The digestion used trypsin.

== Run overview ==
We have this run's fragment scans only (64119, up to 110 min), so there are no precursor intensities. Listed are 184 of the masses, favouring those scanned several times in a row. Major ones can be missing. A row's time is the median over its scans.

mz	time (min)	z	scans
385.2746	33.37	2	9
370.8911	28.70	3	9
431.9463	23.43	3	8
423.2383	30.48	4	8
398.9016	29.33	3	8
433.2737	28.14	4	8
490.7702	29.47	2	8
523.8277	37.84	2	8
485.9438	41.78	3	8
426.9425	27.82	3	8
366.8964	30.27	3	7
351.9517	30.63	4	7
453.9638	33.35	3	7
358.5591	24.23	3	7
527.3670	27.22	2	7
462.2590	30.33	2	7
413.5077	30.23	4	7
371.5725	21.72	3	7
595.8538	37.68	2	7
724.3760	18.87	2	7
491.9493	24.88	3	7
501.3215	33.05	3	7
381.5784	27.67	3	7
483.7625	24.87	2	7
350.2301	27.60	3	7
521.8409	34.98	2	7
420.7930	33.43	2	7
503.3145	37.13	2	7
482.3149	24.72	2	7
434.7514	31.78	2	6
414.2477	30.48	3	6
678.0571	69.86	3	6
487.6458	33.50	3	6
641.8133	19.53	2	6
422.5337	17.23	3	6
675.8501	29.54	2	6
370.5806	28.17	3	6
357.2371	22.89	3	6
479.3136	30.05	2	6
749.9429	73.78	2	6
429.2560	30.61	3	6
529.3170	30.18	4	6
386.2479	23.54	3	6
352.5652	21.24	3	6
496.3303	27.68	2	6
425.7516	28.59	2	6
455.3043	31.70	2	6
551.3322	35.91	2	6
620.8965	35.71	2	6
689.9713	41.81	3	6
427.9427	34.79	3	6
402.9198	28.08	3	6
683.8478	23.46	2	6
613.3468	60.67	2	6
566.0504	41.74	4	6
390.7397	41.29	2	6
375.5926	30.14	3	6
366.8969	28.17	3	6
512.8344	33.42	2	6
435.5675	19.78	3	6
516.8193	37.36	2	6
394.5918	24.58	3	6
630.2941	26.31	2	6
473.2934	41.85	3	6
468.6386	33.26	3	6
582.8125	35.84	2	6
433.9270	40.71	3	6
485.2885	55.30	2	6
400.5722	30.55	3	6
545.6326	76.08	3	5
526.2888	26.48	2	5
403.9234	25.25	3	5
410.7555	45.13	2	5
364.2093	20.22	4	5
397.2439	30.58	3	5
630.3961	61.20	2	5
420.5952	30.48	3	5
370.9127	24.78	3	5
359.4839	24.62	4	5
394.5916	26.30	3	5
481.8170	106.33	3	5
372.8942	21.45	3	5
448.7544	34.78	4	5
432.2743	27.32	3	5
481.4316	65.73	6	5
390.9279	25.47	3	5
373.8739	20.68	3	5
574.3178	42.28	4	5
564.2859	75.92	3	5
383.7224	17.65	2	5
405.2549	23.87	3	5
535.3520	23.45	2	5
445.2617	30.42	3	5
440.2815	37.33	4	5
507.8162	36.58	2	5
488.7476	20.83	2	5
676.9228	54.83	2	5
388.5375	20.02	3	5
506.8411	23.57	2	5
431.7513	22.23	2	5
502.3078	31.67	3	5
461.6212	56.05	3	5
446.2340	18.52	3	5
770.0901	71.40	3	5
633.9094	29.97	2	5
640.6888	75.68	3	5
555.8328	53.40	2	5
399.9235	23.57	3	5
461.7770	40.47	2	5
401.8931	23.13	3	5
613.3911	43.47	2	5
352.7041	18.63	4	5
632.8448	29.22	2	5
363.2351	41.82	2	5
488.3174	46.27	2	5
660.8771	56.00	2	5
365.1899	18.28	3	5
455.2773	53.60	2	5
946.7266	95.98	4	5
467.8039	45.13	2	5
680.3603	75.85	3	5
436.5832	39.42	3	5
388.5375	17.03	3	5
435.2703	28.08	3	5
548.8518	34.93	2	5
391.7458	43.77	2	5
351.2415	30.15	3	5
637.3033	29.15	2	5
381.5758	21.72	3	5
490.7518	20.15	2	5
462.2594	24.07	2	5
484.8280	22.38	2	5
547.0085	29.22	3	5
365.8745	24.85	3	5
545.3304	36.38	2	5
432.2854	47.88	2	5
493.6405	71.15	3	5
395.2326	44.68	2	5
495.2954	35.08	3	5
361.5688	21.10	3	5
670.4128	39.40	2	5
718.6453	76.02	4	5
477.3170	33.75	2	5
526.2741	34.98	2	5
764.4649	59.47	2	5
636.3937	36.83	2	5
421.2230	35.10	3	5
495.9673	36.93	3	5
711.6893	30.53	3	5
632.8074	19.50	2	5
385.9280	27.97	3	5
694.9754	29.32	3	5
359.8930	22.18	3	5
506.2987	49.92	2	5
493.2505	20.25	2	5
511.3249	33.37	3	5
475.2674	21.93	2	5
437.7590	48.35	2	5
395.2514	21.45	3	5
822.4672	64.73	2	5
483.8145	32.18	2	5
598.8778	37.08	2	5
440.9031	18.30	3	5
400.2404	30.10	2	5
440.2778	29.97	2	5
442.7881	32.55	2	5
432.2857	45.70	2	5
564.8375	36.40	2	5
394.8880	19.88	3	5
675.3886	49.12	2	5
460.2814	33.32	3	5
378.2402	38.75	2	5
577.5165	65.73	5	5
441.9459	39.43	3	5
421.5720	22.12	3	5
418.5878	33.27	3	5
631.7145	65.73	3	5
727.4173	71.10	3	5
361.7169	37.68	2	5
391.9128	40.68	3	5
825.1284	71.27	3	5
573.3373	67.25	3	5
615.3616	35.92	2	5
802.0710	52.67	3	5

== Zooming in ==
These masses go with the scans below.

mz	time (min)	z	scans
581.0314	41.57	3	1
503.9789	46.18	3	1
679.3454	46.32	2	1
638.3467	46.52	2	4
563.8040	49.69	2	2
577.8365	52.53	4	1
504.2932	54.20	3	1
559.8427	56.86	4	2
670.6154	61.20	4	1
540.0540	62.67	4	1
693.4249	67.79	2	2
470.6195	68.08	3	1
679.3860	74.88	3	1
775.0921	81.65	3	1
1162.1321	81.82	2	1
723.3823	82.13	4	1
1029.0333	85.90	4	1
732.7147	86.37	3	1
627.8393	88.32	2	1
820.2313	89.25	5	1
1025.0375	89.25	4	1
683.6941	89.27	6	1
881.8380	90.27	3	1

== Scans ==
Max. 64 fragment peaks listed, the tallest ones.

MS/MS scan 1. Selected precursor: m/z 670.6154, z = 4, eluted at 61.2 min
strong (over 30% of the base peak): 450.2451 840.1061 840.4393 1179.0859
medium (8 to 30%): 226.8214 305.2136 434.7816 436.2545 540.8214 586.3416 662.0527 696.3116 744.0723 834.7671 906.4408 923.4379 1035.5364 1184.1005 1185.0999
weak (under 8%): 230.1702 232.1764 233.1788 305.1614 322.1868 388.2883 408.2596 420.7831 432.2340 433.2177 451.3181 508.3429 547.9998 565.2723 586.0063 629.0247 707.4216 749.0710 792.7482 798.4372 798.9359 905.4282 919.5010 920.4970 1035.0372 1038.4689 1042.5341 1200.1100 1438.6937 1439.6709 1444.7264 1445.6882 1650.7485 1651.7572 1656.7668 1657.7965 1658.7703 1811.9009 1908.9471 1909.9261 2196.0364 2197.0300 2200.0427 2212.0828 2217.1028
Fragment matches: 305.1614 y2-NH3+, 305.2136 whole tag, 322.1868 y2+, 408.2596 a1+, 432.2340 y3-H2O+, 433.2177 y3-NH3+, 434.7816 b2++, 436.2545 b1+, 450.2451 y3+, 540.8214 b4++, 547.9998 b6+++, 565.2723 y4+, 586.3416 b7+++, 629.0247 b8+++, 662.0527 b9+++, 696.3116 y5+, 744.0723 b11+++, 905.4282 y7-H2O+, 906.4408 y12++, 923.4379 y7+, 1038.4689 y8+, 1811.9009 y12+
Peptide candidates:
#1 (+304.21)-MK(+304.21)PDEK(+304.21)DQVMDQFR (prob. 99%)

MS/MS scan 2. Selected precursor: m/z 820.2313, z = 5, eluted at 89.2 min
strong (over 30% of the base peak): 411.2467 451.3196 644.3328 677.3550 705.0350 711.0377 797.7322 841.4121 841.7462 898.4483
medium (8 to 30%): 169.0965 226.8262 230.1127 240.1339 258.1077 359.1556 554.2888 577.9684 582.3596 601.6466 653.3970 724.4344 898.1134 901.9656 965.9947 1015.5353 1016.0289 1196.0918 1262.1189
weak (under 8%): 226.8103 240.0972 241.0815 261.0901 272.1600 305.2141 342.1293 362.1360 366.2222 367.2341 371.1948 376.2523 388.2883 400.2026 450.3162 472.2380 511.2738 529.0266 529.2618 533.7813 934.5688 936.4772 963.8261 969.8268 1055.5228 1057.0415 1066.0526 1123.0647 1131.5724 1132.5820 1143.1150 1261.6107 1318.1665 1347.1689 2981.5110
Fragment matches: 169.0965 internal-PA, 230.1127 internal-TQ, 240.0972 internal-QE-H2O, 240.1339 internal-PAA, 258.1077 internal-QE, 261.0901 internal-ME, 272.1600 internal-GLT, 305.2141 whole tag, 359.1556 internal-TQE, 362.1360 internal-TME, 371.1948 internal-QEI, 376.2523 b1+, 400.2026 b6++, 411.2467 y5++, 451.3196 y1+, 472.2380 internal-LTQE, 511.2738 b10+++, 554.2888 b11+++, 577.9684 b12+++, 582.3596 y2+, 601.6466 b13+++, 644.3328 b14+++, 653.3970 y3+, 677.3550 b15+++, 711.0377 b16+++, 724.4344 y4+, 797.7322 b18+++, 841.4121 b19+++, 841.7462 b19+++ isotope, 898.1134 b21+++, 898.4483 b21+++ isotope, 901.9656 b13++, 934.5688 y6+, 965.9947 b14++, 1015.5353 b15++, 1016.0289 b15++ isotope, 1057.0415 b16-H2O++, 1066.0526 b16++, 1123.0647 b17-NH3++, 1131.5724 b17++, 1196.0918 b18++, 1261.6107 b19++, 1262.1189 b19++ isotope, 1318.1665 b20++
Peptide candidates:
#1 (+304.21)-AGGDHGNK(+304.21)GEEAAQVTMEMIGLTQEIPAAMK(+304.21) (prob. 99%)

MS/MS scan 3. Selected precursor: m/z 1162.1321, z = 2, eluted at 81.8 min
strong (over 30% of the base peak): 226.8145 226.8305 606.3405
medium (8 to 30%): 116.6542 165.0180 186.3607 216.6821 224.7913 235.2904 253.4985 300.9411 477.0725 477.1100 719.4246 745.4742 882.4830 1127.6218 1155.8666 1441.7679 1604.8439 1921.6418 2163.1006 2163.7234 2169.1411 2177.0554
Fragment matches: 606.3405 b3+, 719.4246 b4+, 882.4830 b5+, 1127.6218 y10+, 1441.7679 y13+, 1604.8439 y14+
Peptide candidates:
#1 (+304.21)-TAELYSNLGIVQLAQNER (prob. 60%)

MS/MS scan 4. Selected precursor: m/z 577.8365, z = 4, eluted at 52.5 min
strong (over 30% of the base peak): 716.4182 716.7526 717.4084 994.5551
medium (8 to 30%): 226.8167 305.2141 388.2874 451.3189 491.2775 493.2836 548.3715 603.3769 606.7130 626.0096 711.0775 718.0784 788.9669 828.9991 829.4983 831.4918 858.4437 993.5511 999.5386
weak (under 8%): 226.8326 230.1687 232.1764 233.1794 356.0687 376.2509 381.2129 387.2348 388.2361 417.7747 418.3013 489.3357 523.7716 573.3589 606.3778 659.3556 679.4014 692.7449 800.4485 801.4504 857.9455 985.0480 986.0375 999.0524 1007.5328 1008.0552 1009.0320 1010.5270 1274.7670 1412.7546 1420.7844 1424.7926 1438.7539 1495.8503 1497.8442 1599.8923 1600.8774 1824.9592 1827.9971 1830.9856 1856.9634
Fragment matches: 305.2141 whole tag, 417.7747 y4++, 418.3013 b1+, 451.3189 y1+, 489.3357 b2+, 493.2836 y9+++, 603.3769 b3+, 831.4918 b5+
Peptide candidates:
#1 (+304.21)-LANLDQTREENLRK(+304.21) (prob. 65%)

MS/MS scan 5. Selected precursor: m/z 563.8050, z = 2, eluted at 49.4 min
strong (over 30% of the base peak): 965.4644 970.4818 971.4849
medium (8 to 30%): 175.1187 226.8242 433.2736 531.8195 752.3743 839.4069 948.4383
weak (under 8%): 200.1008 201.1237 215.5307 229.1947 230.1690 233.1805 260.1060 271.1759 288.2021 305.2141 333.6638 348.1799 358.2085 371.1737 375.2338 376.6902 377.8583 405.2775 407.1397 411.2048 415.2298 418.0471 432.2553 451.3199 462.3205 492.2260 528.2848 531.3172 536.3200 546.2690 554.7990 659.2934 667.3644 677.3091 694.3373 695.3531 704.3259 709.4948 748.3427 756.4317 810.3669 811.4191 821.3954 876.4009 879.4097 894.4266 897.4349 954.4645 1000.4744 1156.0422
Fragment matches: 175.1187 y1+, 271.1759 y2-NH3+, 288.2021 y2+, 305.2141 whole tag, 358.2085 y3-NH3+, 375.2338 y3+, 405.2775 a1+, 407.1397 internal-MMGS, 415.2298 y4-NH3+, 432.2553 y4+, 433.2736 b1+, 536.3200 a2+, 546.2690 y5-NH3+, 554.7990 prec-H2O++, 667.3644 a3+, 677.3091 y6-NH3+, 694.3373 y6+, 695.3531 b3+, 752.3743 b4+, 821.3954 b5-H2O+, 839.4069 b5+
Peptide candidates:
#1 (+304.21)-QMMGSLR (prob. 99%)

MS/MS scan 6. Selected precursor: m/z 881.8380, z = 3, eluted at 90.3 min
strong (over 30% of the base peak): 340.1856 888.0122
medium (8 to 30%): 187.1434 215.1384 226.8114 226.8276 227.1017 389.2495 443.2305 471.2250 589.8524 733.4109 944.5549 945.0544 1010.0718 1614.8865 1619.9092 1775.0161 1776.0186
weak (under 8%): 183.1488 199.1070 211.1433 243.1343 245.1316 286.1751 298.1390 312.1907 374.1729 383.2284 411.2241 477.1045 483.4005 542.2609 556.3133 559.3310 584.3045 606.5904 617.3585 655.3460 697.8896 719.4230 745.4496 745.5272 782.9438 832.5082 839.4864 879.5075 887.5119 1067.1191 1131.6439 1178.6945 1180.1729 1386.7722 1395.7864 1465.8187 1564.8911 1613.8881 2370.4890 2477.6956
Fragment matches: 183.1488 internal-IP-CO, 187.1434 a2+, 199.1070 internal-PE-CO, 211.1433 internal-IP, 215.1384 b2+, 227.1017 internal-PE, 243.1343 internal-EI, 245.1316 internal-IM, 286.1751 b3+, 298.1390 internal-APE, 340.1856 internal-PEI, 374.1729 internal-EIM, 383.2284 b4+, 389.2495 y3+, 411.2241 internal-LAPE, 471.2250 internal-PEIM, 589.8524 y7++, 617.3585 y5+, 697.8896 y9++, 733.4109 y10++, 782.9438 y11++, 839.4864 y12++, 879.5075 y13-NH3++, 888.0122 y13++, 944.5549 y14++, 945.0544 y14++ isotope, 1010.0718 y15++, 1564.8911 y11+, 1775.0161 y13+, 1776.0186 y13+ isotope
Peptide candidates:
#1 TLAPEIMIPLVATDK(+304.21)ELDTLR (prob. 99%)

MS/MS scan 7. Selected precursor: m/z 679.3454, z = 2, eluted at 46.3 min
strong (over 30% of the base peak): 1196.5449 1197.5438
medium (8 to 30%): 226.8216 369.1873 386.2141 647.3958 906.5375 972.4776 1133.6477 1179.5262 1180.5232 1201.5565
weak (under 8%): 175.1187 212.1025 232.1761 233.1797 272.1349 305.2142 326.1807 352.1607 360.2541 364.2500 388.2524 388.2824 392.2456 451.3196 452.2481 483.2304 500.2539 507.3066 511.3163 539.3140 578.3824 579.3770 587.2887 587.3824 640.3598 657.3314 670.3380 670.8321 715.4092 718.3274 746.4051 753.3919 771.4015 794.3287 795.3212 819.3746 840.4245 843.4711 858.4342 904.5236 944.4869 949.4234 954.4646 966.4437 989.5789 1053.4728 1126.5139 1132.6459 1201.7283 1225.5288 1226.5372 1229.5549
Fragment matches: 175.1187 y1+, 272.1349 y2-NH3+, 305.2142 whole tag, 364.2500 a1+, 369.1873 y3-NH3+, 386.2141 y3+, 392.2456 b1+, 483.2304 y4-NH3+, 500.2539 y4+, 511.3163 a2+, 539.3140 b2+, 587.2887 y5+, 640.3598 b3+, 670.3380 prec-H2O++, 670.8321 prec-NH3++, 718.3274 y6+, 753.3919 b4-H2O+, 771.4015 b4+, 819.3746 y7+, 840.4245 b5-H2O+, 858.4342 b5+, 944.4869 a6+, 949.4234 y8-NH3+, 954.4646 b6-H2O+, 966.4437 y8+, 972.4776 b6+
Peptide candidates:
#1 (+304.21)-SFTMSNPNR (prob. 99%)

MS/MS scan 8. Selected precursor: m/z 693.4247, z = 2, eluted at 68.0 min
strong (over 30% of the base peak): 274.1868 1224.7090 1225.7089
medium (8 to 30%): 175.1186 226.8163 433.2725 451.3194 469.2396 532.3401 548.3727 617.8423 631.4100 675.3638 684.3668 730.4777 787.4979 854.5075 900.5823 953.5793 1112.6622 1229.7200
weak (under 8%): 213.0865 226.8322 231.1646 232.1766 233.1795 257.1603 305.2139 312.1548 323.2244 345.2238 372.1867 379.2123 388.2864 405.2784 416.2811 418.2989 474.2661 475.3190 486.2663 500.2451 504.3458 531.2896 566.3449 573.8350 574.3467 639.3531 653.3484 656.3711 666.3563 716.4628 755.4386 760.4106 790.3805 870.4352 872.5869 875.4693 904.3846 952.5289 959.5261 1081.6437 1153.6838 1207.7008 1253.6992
Fragment matches: 175.1186 y1+, 213.0865 internal-PD, 257.1603 y2-NH3+, 274.1868 y2+, 305.2139 whole tag, 312.1548 internal-PDV, 372.1867 y3-NH3+, 405.2784 a1+, 433.2725 b1+, 469.2396 y4-NH3+, 486.2663 y4+, 504.3458 a2+, 532.3401 b2+, 631.4100 b3+, 656.3711 y6+, 730.4777 b4+, 755.4386 y7+, 787.4979 b5+, 854.5075 y8+, 872.5869 a6+, 900.5823 b6+, 953.5793 y9+, 1112.6622 b8+
Peptide candidates:
#1 (+304.21)-QVVVGLPDVR (prob. 99%)

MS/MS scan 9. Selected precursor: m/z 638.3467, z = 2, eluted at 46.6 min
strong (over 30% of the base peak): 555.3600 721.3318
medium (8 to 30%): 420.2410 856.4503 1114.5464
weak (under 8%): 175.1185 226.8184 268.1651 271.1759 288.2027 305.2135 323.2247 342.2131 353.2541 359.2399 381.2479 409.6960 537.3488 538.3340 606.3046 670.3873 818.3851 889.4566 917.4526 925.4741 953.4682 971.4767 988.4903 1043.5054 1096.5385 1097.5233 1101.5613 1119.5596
Fragment matches: 175.1185 y1+, 268.1651 internal-PVA, 271.1759 y2-NH3+, 288.2027 y2+, 305.2135 whole tag, 342.2131 y3-NH3+, 359.2399 y3+, 381.2479 internal-PVAI, 420.2410 b1+, 538.3340 y5-NH3+, 555.3600 y5+, 606.3046 b3+, 670.3873 y6+, 721.3318 b4+, 818.3851 b5+, 856.4503 y8+, 889.4566 a6+, 917.4526 b6+, 988.4903 b7+
Peptide candidates:
#1 (+304.21)-N(+0.98)GEDPVAIR (prob. 99%)

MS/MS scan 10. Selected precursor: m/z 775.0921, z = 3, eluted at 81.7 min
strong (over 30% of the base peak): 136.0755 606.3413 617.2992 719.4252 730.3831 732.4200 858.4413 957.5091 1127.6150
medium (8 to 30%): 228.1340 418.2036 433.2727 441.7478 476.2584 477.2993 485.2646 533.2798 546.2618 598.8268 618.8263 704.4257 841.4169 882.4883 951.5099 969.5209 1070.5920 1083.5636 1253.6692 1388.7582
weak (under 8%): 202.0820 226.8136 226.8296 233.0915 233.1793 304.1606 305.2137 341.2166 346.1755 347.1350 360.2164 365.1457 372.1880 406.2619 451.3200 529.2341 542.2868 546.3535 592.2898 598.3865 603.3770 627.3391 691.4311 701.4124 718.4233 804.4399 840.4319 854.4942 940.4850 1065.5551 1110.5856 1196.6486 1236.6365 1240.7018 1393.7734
Fragment matches: 136.0755 imm. Y, 202.0820 internal-SN, 228.1340 internal-NL, 304.1606 y2+, 305.2137 whole tag, 341.2166 internal-IVQ, 347.1350 internal-YSN-H2O, 365.1457 internal-YSN, 372.1880 internal-SNLG, 406.2619 b1+, 418.2036 y3+, 477.2993 b2+, 529.2341 y4-NH3+, 546.2618 y4+, 606.3413 b3+, 617.2992 y5+, 691.4311 a4+, 701.4124 b4-H2O+, 719.4252 b4+, 730.3831 y6+, 840.4319 y7-H2O+, 841.4169 y7-NH3+, 854.4942 a5+, 858.4413 y7+, 882.4883 b5+, 940.4850 y8-NH3+, 951.5099 b6-H2O+, 957.5091 y8+, 969.5209 b6+, 1065.5551 b7-H2O+, 1070.5920 y9+, 1083.5636 b7+, 1110.5856 y10-NH3+, 1127.6150 y10+, 1196.6486 b8+, 1236.6365 b9-NH3+, 1240.7018 y11+, 1253.6692 b9+
Peptide candidates:
#1 (+304.21)-TAELYSNLGIVQLAQNER (prob. 99%)

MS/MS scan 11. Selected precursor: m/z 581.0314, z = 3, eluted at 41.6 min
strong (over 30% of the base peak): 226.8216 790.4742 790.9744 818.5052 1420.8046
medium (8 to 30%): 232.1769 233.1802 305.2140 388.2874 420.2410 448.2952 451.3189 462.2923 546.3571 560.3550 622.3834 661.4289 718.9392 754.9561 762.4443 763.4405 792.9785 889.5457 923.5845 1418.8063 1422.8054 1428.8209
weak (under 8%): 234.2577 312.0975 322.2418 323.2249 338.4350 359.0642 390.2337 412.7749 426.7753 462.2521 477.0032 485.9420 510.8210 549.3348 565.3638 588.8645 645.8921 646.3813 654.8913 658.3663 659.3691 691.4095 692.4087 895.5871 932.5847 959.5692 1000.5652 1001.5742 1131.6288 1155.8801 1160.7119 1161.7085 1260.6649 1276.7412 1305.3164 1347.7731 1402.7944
Fragment matches: 305.2140 whole tag, 420.2410 b1+, 426.7753 b2++, 451.3189 y1+, 462.2923 b3++, 510.8210 b4++, 560.3550 b5++, 565.3638 y2+, 588.8645 b6++, 622.3834 y3+, 645.8921 b7++, 661.4289 y7++, 818.5052 y5+, 889.5457 y6+, 895.5871 a3+, 923.5845 b3+
Peptide candidates:
#1 (+304.21)-DK(+304.21)APVGNK(+304.21) (prob. 99%)

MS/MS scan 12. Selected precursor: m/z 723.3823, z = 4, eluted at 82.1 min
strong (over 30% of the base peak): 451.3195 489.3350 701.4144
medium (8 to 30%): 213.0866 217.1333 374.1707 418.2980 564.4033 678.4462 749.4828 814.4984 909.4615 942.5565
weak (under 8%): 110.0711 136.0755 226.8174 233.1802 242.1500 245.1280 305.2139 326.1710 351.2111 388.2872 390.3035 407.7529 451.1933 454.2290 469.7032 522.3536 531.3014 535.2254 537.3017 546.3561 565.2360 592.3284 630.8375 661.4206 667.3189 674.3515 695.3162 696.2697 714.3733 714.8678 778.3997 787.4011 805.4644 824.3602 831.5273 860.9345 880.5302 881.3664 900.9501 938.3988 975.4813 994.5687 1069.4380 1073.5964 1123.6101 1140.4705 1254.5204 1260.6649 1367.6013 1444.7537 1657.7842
Fragment matches: 110.0711 imm. H, 213.0866 internal-PD, 217.1333 internal-PF-CO, 242.1500 internal-LQ, 245.1280 internal-PF, 305.2139 whole tag, 326.1710 internal-PDL, 374.1707 internal-PFE, 390.3035 a1+, 418.2980 b1+, 451.1933 internal-EPSH, 451.3195 y1+, 454.2290 internal-PDLQ, 489.3350 b2+, 564.4033 y2+, 565.2360 internal-PSHEN, 630.8375 y8++, 661.4206 y3-NH3+, 674.3515 y9++, 678.4462 y3+, 695.3162 internal-PFEPSH, 701.4144 b4+, 714.3733 y10-NH3++, 749.4828 y4+, 778.3997 y11-H2O++, 787.4011 y11++, 814.4984 b5+, 860.9345 y12++, 880.5302 y5+, 900.9501 y13-NH3++, 909.4615 y13++, 942.5565 b6+, 994.5687 y6+, 1073.5964 b7+, 1123.6101 y7+, 1260.6649 y8+, 1444.7537 y10+
Peptide candidates:
#1 (+304.21)-IAPDLQMPFEPSHENMANLK(+304.21) (prob. 99%)

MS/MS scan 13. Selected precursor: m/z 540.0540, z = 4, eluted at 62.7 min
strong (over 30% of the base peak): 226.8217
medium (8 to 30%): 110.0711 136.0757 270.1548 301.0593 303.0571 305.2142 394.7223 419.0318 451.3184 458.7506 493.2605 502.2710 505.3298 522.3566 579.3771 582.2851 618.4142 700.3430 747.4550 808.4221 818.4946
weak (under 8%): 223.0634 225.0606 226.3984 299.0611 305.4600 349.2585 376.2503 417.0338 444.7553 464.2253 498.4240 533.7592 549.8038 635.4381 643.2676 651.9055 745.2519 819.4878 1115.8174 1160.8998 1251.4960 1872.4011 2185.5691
Fragment matches: 110.0711 imm. H, 136.0757 imm. Y, 305.2142 whole tag, 394.7223 b4++, 451.3184 y1+, 458.7506 b5++, 493.2605 b6-H2O++, 502.2710 b6++, 505.3298 y2-NH3+, 522.3566 y2+, 549.8038 b7-H2O++, 618.4142 y3-NH3+, 635.4381 y3+, 747.4550 y4-NH3+
Peptide candidates:
#1 (+304.21)-HQFAQSLNYEIAK(+304.21) (prob. 99%)

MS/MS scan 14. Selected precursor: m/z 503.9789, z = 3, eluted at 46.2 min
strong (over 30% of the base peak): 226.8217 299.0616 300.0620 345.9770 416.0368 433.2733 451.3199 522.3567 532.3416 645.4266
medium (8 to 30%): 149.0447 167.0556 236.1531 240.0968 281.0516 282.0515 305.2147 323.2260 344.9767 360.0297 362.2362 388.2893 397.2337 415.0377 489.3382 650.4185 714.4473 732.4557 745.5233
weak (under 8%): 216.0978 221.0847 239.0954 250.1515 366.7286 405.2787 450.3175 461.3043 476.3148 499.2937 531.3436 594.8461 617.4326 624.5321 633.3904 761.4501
Fragment matches: 216.0978 internal-SQ, 305.2147 whole tag, 405.2787 a1+, 433.2733 b1+, 451.3199 y1+, 522.3567 y2+, 532.3416 b2+, 617.4326 a3+, 633.3904 y3-NH3+, 645.4266 b3+, 650.4185 y3+, 714.4473 b4-H2O+, 732.4557 b4+, 761.4501 y4-NH3+
Peptide candidates:
#1 (+304.21)-QVLSQQAK(+304.21) (prob. 99%)

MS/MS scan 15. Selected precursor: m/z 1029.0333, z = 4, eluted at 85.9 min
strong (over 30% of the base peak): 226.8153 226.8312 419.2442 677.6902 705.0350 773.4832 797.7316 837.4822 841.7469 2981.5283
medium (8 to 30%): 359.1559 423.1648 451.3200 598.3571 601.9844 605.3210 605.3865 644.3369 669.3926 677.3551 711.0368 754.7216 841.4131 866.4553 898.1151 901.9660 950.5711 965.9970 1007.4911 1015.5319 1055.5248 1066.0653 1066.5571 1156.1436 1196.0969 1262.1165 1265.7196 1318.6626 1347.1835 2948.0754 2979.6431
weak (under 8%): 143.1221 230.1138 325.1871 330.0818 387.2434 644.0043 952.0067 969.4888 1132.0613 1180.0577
Compared with scan 2, the neutral mass is about 15.98 Da heavier. Recurring here: that scan's b15+++, b16++, b16+++, b18++, b18+++, b19+++, b21+++ and y1+. Moved by the same mass, divided by the ion's charge: scan 2's y2+ to 598.3571, y3+ to 669.3926, y5++ to 419.2442, y6+ to 950.5711.
Fragment matches: 230.1138 internal-TQ, 359.1559 internal-TQE, 387.2434 y5-CH4SO++, 419.2442 y5++, 451.3200 y1+, 598.3571 y2+, 605.3210 b4+, 644.3369 b14+++, 669.3926 y3+, 677.3551 b15+++, 711.0368 b16+++, 754.7216 b17+++, 773.4832 y5-CH4SO+, 797.7316 b18+++, 837.4822 y5+, 841.4131 b19+++, 841.7469 b19+++ isotope, 866.4553 b12++, 898.1151 b21+++, 901.9660 b13++, 950.5711 y6+, 965.9970 b14++, 969.4888 b23+++, 1015.5319 b15++, 1066.0653 b16++, 1196.0969 b18++, 1347.1835 y22-H2O++
Peptide candidates:
#1 (+304.21)-AGGDHGNK(+304.21)GEEAAQVTMEMIGLTQEIPAAM(+15.99)K(+304.21) (prob. 99%)

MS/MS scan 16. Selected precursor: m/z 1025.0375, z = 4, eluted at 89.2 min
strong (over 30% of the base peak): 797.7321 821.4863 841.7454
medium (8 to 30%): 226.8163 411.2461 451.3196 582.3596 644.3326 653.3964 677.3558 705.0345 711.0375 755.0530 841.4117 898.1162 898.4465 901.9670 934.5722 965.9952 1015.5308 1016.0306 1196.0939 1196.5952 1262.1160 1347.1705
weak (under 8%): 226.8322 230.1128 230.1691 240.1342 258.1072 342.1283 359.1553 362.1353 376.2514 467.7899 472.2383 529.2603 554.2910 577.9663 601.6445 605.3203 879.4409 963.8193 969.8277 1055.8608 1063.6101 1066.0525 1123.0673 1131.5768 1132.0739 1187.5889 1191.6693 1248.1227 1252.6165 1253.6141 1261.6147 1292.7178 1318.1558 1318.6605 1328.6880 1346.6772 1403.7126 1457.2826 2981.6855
The same neutral mass as scan 2, in a different charge state and at about the same time. Shared peaks include scan 2's b19+++, b20++, b21+++, y1+, y2+, y3+, y5++ and y6+.
Fragment matches: 230.1128 internal-TQ, 240.1342 internal-PAA, 258.1072 internal-QE, 359.1553 internal-TQE, 362.1353 internal-TME, 376.2514 b1+, 411.2461 y5++, 451.3196 y1+, 467.7899 y6++, 472.2383 internal-LTQE, 554.2910 b11+++, 577.9663 b12+++, 582.3596 y2+, 601.6445 b13+++, 605.3203 b4+, 644.3326 b14+++, 653.3964 y3+, 677.3558 b15+++, 711.0375 b16+++, 797.7321 b18+++, 821.4863 y5+, 841.4117 b19+++, 841.7454 b19+++ isotope, 898.1162 b21+++, 898.4465 b21+++ isotope, 901.9670 b13++, 934.5722 y6+, 965.9952 b14++, 1015.5308 b15++, 1016.0306 b15++ isotope, 1063.6101 y7+, 1066.0525 b16++, 1123.0673 b17-NH3++, 1131.5768 b17++, 1132.0739 b17++ isotope, 1187.5889 b18-NH3++, 1191.6693 y8+, 1196.0939 b18++, 1196.5952 b18++ isotope, 1252.6165 b19-H2O++, 1261.6147 b19++, 1262.1160 b19++ isotope, 1292.7178 y9+, 1318.1558 b20++, 1318.6605 b20++ isotope, 1346.6772 b21++, 1347.1705 b21++ isotope
Peptide candidates:
#1 (+304.21)-AGGDHGNK(+304.21)GEEAAQVTMEMIGLTQEIPAAMK(+304.21) (prob. 99%)

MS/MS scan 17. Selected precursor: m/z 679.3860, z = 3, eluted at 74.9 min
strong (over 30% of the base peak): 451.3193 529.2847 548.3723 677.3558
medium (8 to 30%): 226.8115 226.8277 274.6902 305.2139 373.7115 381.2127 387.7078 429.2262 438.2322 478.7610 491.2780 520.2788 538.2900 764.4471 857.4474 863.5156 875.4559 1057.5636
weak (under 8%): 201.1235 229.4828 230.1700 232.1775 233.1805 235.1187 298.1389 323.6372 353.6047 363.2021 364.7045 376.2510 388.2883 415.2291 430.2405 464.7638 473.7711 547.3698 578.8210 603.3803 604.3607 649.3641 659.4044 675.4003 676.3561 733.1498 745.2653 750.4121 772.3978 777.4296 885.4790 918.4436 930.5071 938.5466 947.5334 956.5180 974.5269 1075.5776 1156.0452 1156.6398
Fragment matches: no assignments
Peptide candidates: no reliable match

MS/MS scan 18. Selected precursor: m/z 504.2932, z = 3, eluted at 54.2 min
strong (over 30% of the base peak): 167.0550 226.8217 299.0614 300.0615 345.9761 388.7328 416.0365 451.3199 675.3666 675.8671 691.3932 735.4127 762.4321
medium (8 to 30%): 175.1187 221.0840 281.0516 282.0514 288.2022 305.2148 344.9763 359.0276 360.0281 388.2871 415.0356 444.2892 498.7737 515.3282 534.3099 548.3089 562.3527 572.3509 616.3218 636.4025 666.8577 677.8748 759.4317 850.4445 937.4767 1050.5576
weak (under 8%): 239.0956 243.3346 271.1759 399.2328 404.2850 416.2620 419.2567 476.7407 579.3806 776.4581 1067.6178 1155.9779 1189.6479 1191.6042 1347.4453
Fragment matches: 175.1187 y1+, 271.1759 y2-NH3+, 288.2022 y2+, 305.2148 whole tag, 388.7328 b4++, 399.2328 y3-NH3+, 416.2620 y3+, 498.7737 b6++, 515.3282 y4+, 548.3089 b7++, 572.3509 y5+, 735.4127 y6+, 759.4317 b4-NH3+, 776.4581 b4+, 850.4445 y7+, 937.4767 y8+, 1050.5576 y9+
Peptide candidates:
#1 (+304.21)-RLSDYGVQLR (prob. 99%)

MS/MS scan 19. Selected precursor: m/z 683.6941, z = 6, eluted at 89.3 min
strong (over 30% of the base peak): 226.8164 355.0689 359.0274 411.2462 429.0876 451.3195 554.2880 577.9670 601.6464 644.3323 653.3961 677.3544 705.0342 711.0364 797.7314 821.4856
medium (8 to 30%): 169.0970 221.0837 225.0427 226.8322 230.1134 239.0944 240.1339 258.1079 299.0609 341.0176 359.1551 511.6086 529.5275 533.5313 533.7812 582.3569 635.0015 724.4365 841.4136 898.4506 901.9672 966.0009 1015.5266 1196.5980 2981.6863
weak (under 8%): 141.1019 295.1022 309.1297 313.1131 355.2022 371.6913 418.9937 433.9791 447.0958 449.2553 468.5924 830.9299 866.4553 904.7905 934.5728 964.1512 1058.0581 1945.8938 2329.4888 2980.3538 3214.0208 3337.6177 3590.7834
Same neutral mass as scan 16, at another charge and at about the same time. Recurring here: that scan's b18+++, b19+++, y1+, y2+, y3+, y5+, y5++ and y6+.
Fragment matches: 141.1019 internal-PA-CO, 169.0970 internal-PA, 230.1134 internal-TQ, 240.1339 internal-PAA, 258.1079 internal-QE, 309.1297 internal-HGN, 359.1551 internal-TQE, 371.6913 b5++, 411.2462 y5++, 449.2553 b8+++, 451.3195 y1+, 554.2880 b11+++, 577.9670 b12+++, 582.3569 y2+, 601.6464 b13+++, 644.3323 b14+++, 653.3961 y3+, 677.3544 b15+++, 711.0364 b16+++, 724.4365 y4+, 797.7314 b18+++, 821.4856 y5+, 830.9299 b11++, 841.4136 b19+++, 866.4553 b12++, 901.9672 b13++, 934.5728 y6+, 966.0009 b14++, 1015.5266 b15++, 3590.7834 y28-NH3+
Peptide candidates:
#1 (+304.21)-AGGDHGNK(+304.21)GEEAAQVTMEMIGLTQEIPAAMK(+304.21) (prob. 99%)

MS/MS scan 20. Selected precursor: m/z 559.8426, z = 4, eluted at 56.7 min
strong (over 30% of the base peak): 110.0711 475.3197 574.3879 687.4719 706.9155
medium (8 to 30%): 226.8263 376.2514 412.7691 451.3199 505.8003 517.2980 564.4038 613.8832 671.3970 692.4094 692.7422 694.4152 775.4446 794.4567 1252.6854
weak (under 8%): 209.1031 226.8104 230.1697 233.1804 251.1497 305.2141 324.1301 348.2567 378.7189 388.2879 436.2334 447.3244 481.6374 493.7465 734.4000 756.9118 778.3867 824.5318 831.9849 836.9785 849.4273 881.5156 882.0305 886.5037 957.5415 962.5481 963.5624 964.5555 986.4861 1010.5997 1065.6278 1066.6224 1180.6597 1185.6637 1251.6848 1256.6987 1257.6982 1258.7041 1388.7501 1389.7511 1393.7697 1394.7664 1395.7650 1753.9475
Fragment matches: 110.0711 imm. H, 209.1031 internal-HA, 251.1497 internal-IH, 305.2141 whole tag, 324.1301 internal-HAD, 348.2567 a1+, 376.2514 b1+, 412.7691 b5++, 447.3244 a2+, 451.3199 y1+, 475.3197 b2+, 481.6374 b8+++, 505.8003 b7++, 517.2980 y8+++, 564.4038 y2+, 574.3879 b3+, 613.8832 y5++, 671.3970 y6++, 687.4719 b4+, 706.9155 y7++, 734.4000 internal-ADK(+304.21)D, 775.4446 y8++, 778.3867 internal-DK(+304.21)DD, 794.4567 y4+, 824.5318 b5+, 831.9849 y9++, 836.9785 b10++, 881.5156 y10++, 1010.5997 b7+
Peptide candidates:
#1 (+304.21)-AVVIHADK(+304.21)DDLK(+304.21) (prob. 99%)

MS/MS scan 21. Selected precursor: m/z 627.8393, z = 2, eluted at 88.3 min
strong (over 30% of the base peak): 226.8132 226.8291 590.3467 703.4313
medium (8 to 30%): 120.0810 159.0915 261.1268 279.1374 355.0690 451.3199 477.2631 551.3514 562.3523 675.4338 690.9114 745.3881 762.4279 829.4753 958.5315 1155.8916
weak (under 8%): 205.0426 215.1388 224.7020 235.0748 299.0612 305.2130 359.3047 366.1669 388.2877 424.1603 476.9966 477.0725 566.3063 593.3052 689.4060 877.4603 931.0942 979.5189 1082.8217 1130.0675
Fragment matches: 159.0915 imm. W, 215.1388 y2-CH4SO+, 235.0748 internal-SM(+15.99), 261.1268 y2-H2O+, 279.1374 y2+, 305.2130 whole tag, 366.1669 y3+, 477.2631 b2+, 562.3523 a3+, 590.3467 b3+, 675.4338 a4+, 703.4313 b4+, 958.5315 b6-H2O+
Peptide candidates:
#1 (+304.21)-DGLIWSM(+15.99)L (prob. 98%)

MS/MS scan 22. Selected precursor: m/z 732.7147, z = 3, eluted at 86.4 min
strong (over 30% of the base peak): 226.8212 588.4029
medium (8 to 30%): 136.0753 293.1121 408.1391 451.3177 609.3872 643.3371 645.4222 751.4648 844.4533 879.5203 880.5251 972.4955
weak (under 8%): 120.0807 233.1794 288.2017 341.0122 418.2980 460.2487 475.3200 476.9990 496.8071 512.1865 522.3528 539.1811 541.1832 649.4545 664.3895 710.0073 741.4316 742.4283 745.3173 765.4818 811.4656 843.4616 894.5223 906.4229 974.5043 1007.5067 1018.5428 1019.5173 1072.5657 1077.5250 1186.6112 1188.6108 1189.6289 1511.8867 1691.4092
Fragment matches: 288.2017 y2+, 418.2980 b1+, 460.2487 y4+, 906.4229 y8+, 1007.5067 b7+, 1019.5173 y9+, 1189.6289 y11+
Peptide candidates:
#1 (+304.21)-LMTNGGEIGLMSLDGDLR (prob. 90%)

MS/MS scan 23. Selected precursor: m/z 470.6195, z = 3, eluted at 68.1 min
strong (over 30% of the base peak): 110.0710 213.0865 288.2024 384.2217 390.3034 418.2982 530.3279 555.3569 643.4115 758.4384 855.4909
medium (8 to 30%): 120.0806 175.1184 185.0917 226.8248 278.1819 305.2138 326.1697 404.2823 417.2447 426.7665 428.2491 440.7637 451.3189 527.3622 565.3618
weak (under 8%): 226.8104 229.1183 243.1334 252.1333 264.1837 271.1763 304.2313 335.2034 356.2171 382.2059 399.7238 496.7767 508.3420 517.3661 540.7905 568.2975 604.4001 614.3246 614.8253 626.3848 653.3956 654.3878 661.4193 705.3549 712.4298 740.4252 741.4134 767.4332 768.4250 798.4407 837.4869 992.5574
Fragment matches: 110.0710 imm. H, 175.1184 y1+, 185.0917 internal-PD-CO, 213.0865 internal-PD, 229.1183 internal-DI, 243.1334 internal-LE, 271.1763 y2-NH3+, 278.1819 b2++, 288.2024 y2+, 305.2138 whole tag, 326.1697 internal-PDI, 356.2171 internal-ILE, 384.2217 b4++, 390.3034 a1+, 417.2447 y3+, 418.2982 b1+, 428.2491 y7++, 440.7637 b5++, 496.7767 y8++, 527.3622 a2+, 530.3279 y4+, 555.3569 b2+, 568.2975 internal-PDILE, 626.3848 y5-NH3+, 643.4115 y5+, 740.4252 y6-H2O+, 741.4134 y6-NH3+, 758.4384 y6+, 767.4332 b4+, 837.4869 y7-H2O+, 855.4909 y7+, 992.5574 y8+
Peptide candidates:
#1 (+304.21)-IHPDILELR (prob. 99%)

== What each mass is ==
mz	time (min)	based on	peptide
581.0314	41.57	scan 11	(+304.21)-DK(+304.21)APVGNK(+304.21)
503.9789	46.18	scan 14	(+304.21)-QVLSQQAK(+304.21)
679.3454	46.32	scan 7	(+304.21)-SFTMSNPNR
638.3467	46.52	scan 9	(+304.21)-N(+0.98)GEDPVAIR
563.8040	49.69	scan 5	(+304.21)-QMMGSLR
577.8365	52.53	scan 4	(+304.21)-LANLDQTREENLRK(+304.21) (uncertain)
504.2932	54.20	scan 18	(+304.21)-RLSDYGVQLR
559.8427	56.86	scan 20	(+304.21)-AVVIHADK(+304.21)DDLK(+304.21)
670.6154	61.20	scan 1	(+304.21)-MK(+304.21)PDEK(+304.21)DQVMDQFR
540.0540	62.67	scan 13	(+304.21)-HQFAQSLNYEIAK(+304.21)
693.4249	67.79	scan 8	(+304.21)-QVVVGLPDVR
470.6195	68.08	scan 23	(+304.21)-IHPDILELR
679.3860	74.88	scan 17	unassigned
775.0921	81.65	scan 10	(+304.21)-TAELYSNLGIVQLAQNER
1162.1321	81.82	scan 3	(+304.21)-TAELYSNLGIVQLAQNER (uncertain)
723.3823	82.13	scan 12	(+304.21)-IAPDLQMPFEPSHENMANLK(+304.21)
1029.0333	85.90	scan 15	(+304.21)-AGGDHGNK(+304.21)GEEAAQVTMEMIGLTQEIPAAM(+15.99)K(+304.21)
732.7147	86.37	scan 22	(+304.21)-LMTNGGEIGLMSLDGDLR
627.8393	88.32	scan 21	(+304.21)-DGLIWSM(+15.99)L
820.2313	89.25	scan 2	(+304.21)-AGGDHGNK(+304.21)GEEAAQVTMEMIGLTQEIPAAMK(+304.21)
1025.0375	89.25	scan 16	(+304.21)-AGGDHGNK(+304.21)GEEAAQVTMEMIGLTQEIPAAMK(+304.21)
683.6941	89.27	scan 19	(+304.21)-AGGDHGNK(+304.21)GEEAAQVTMEMIGLTQEIPAAMK(+304.21)
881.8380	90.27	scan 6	TLAPEIMIPLVATDK(+304.21)ELDTLR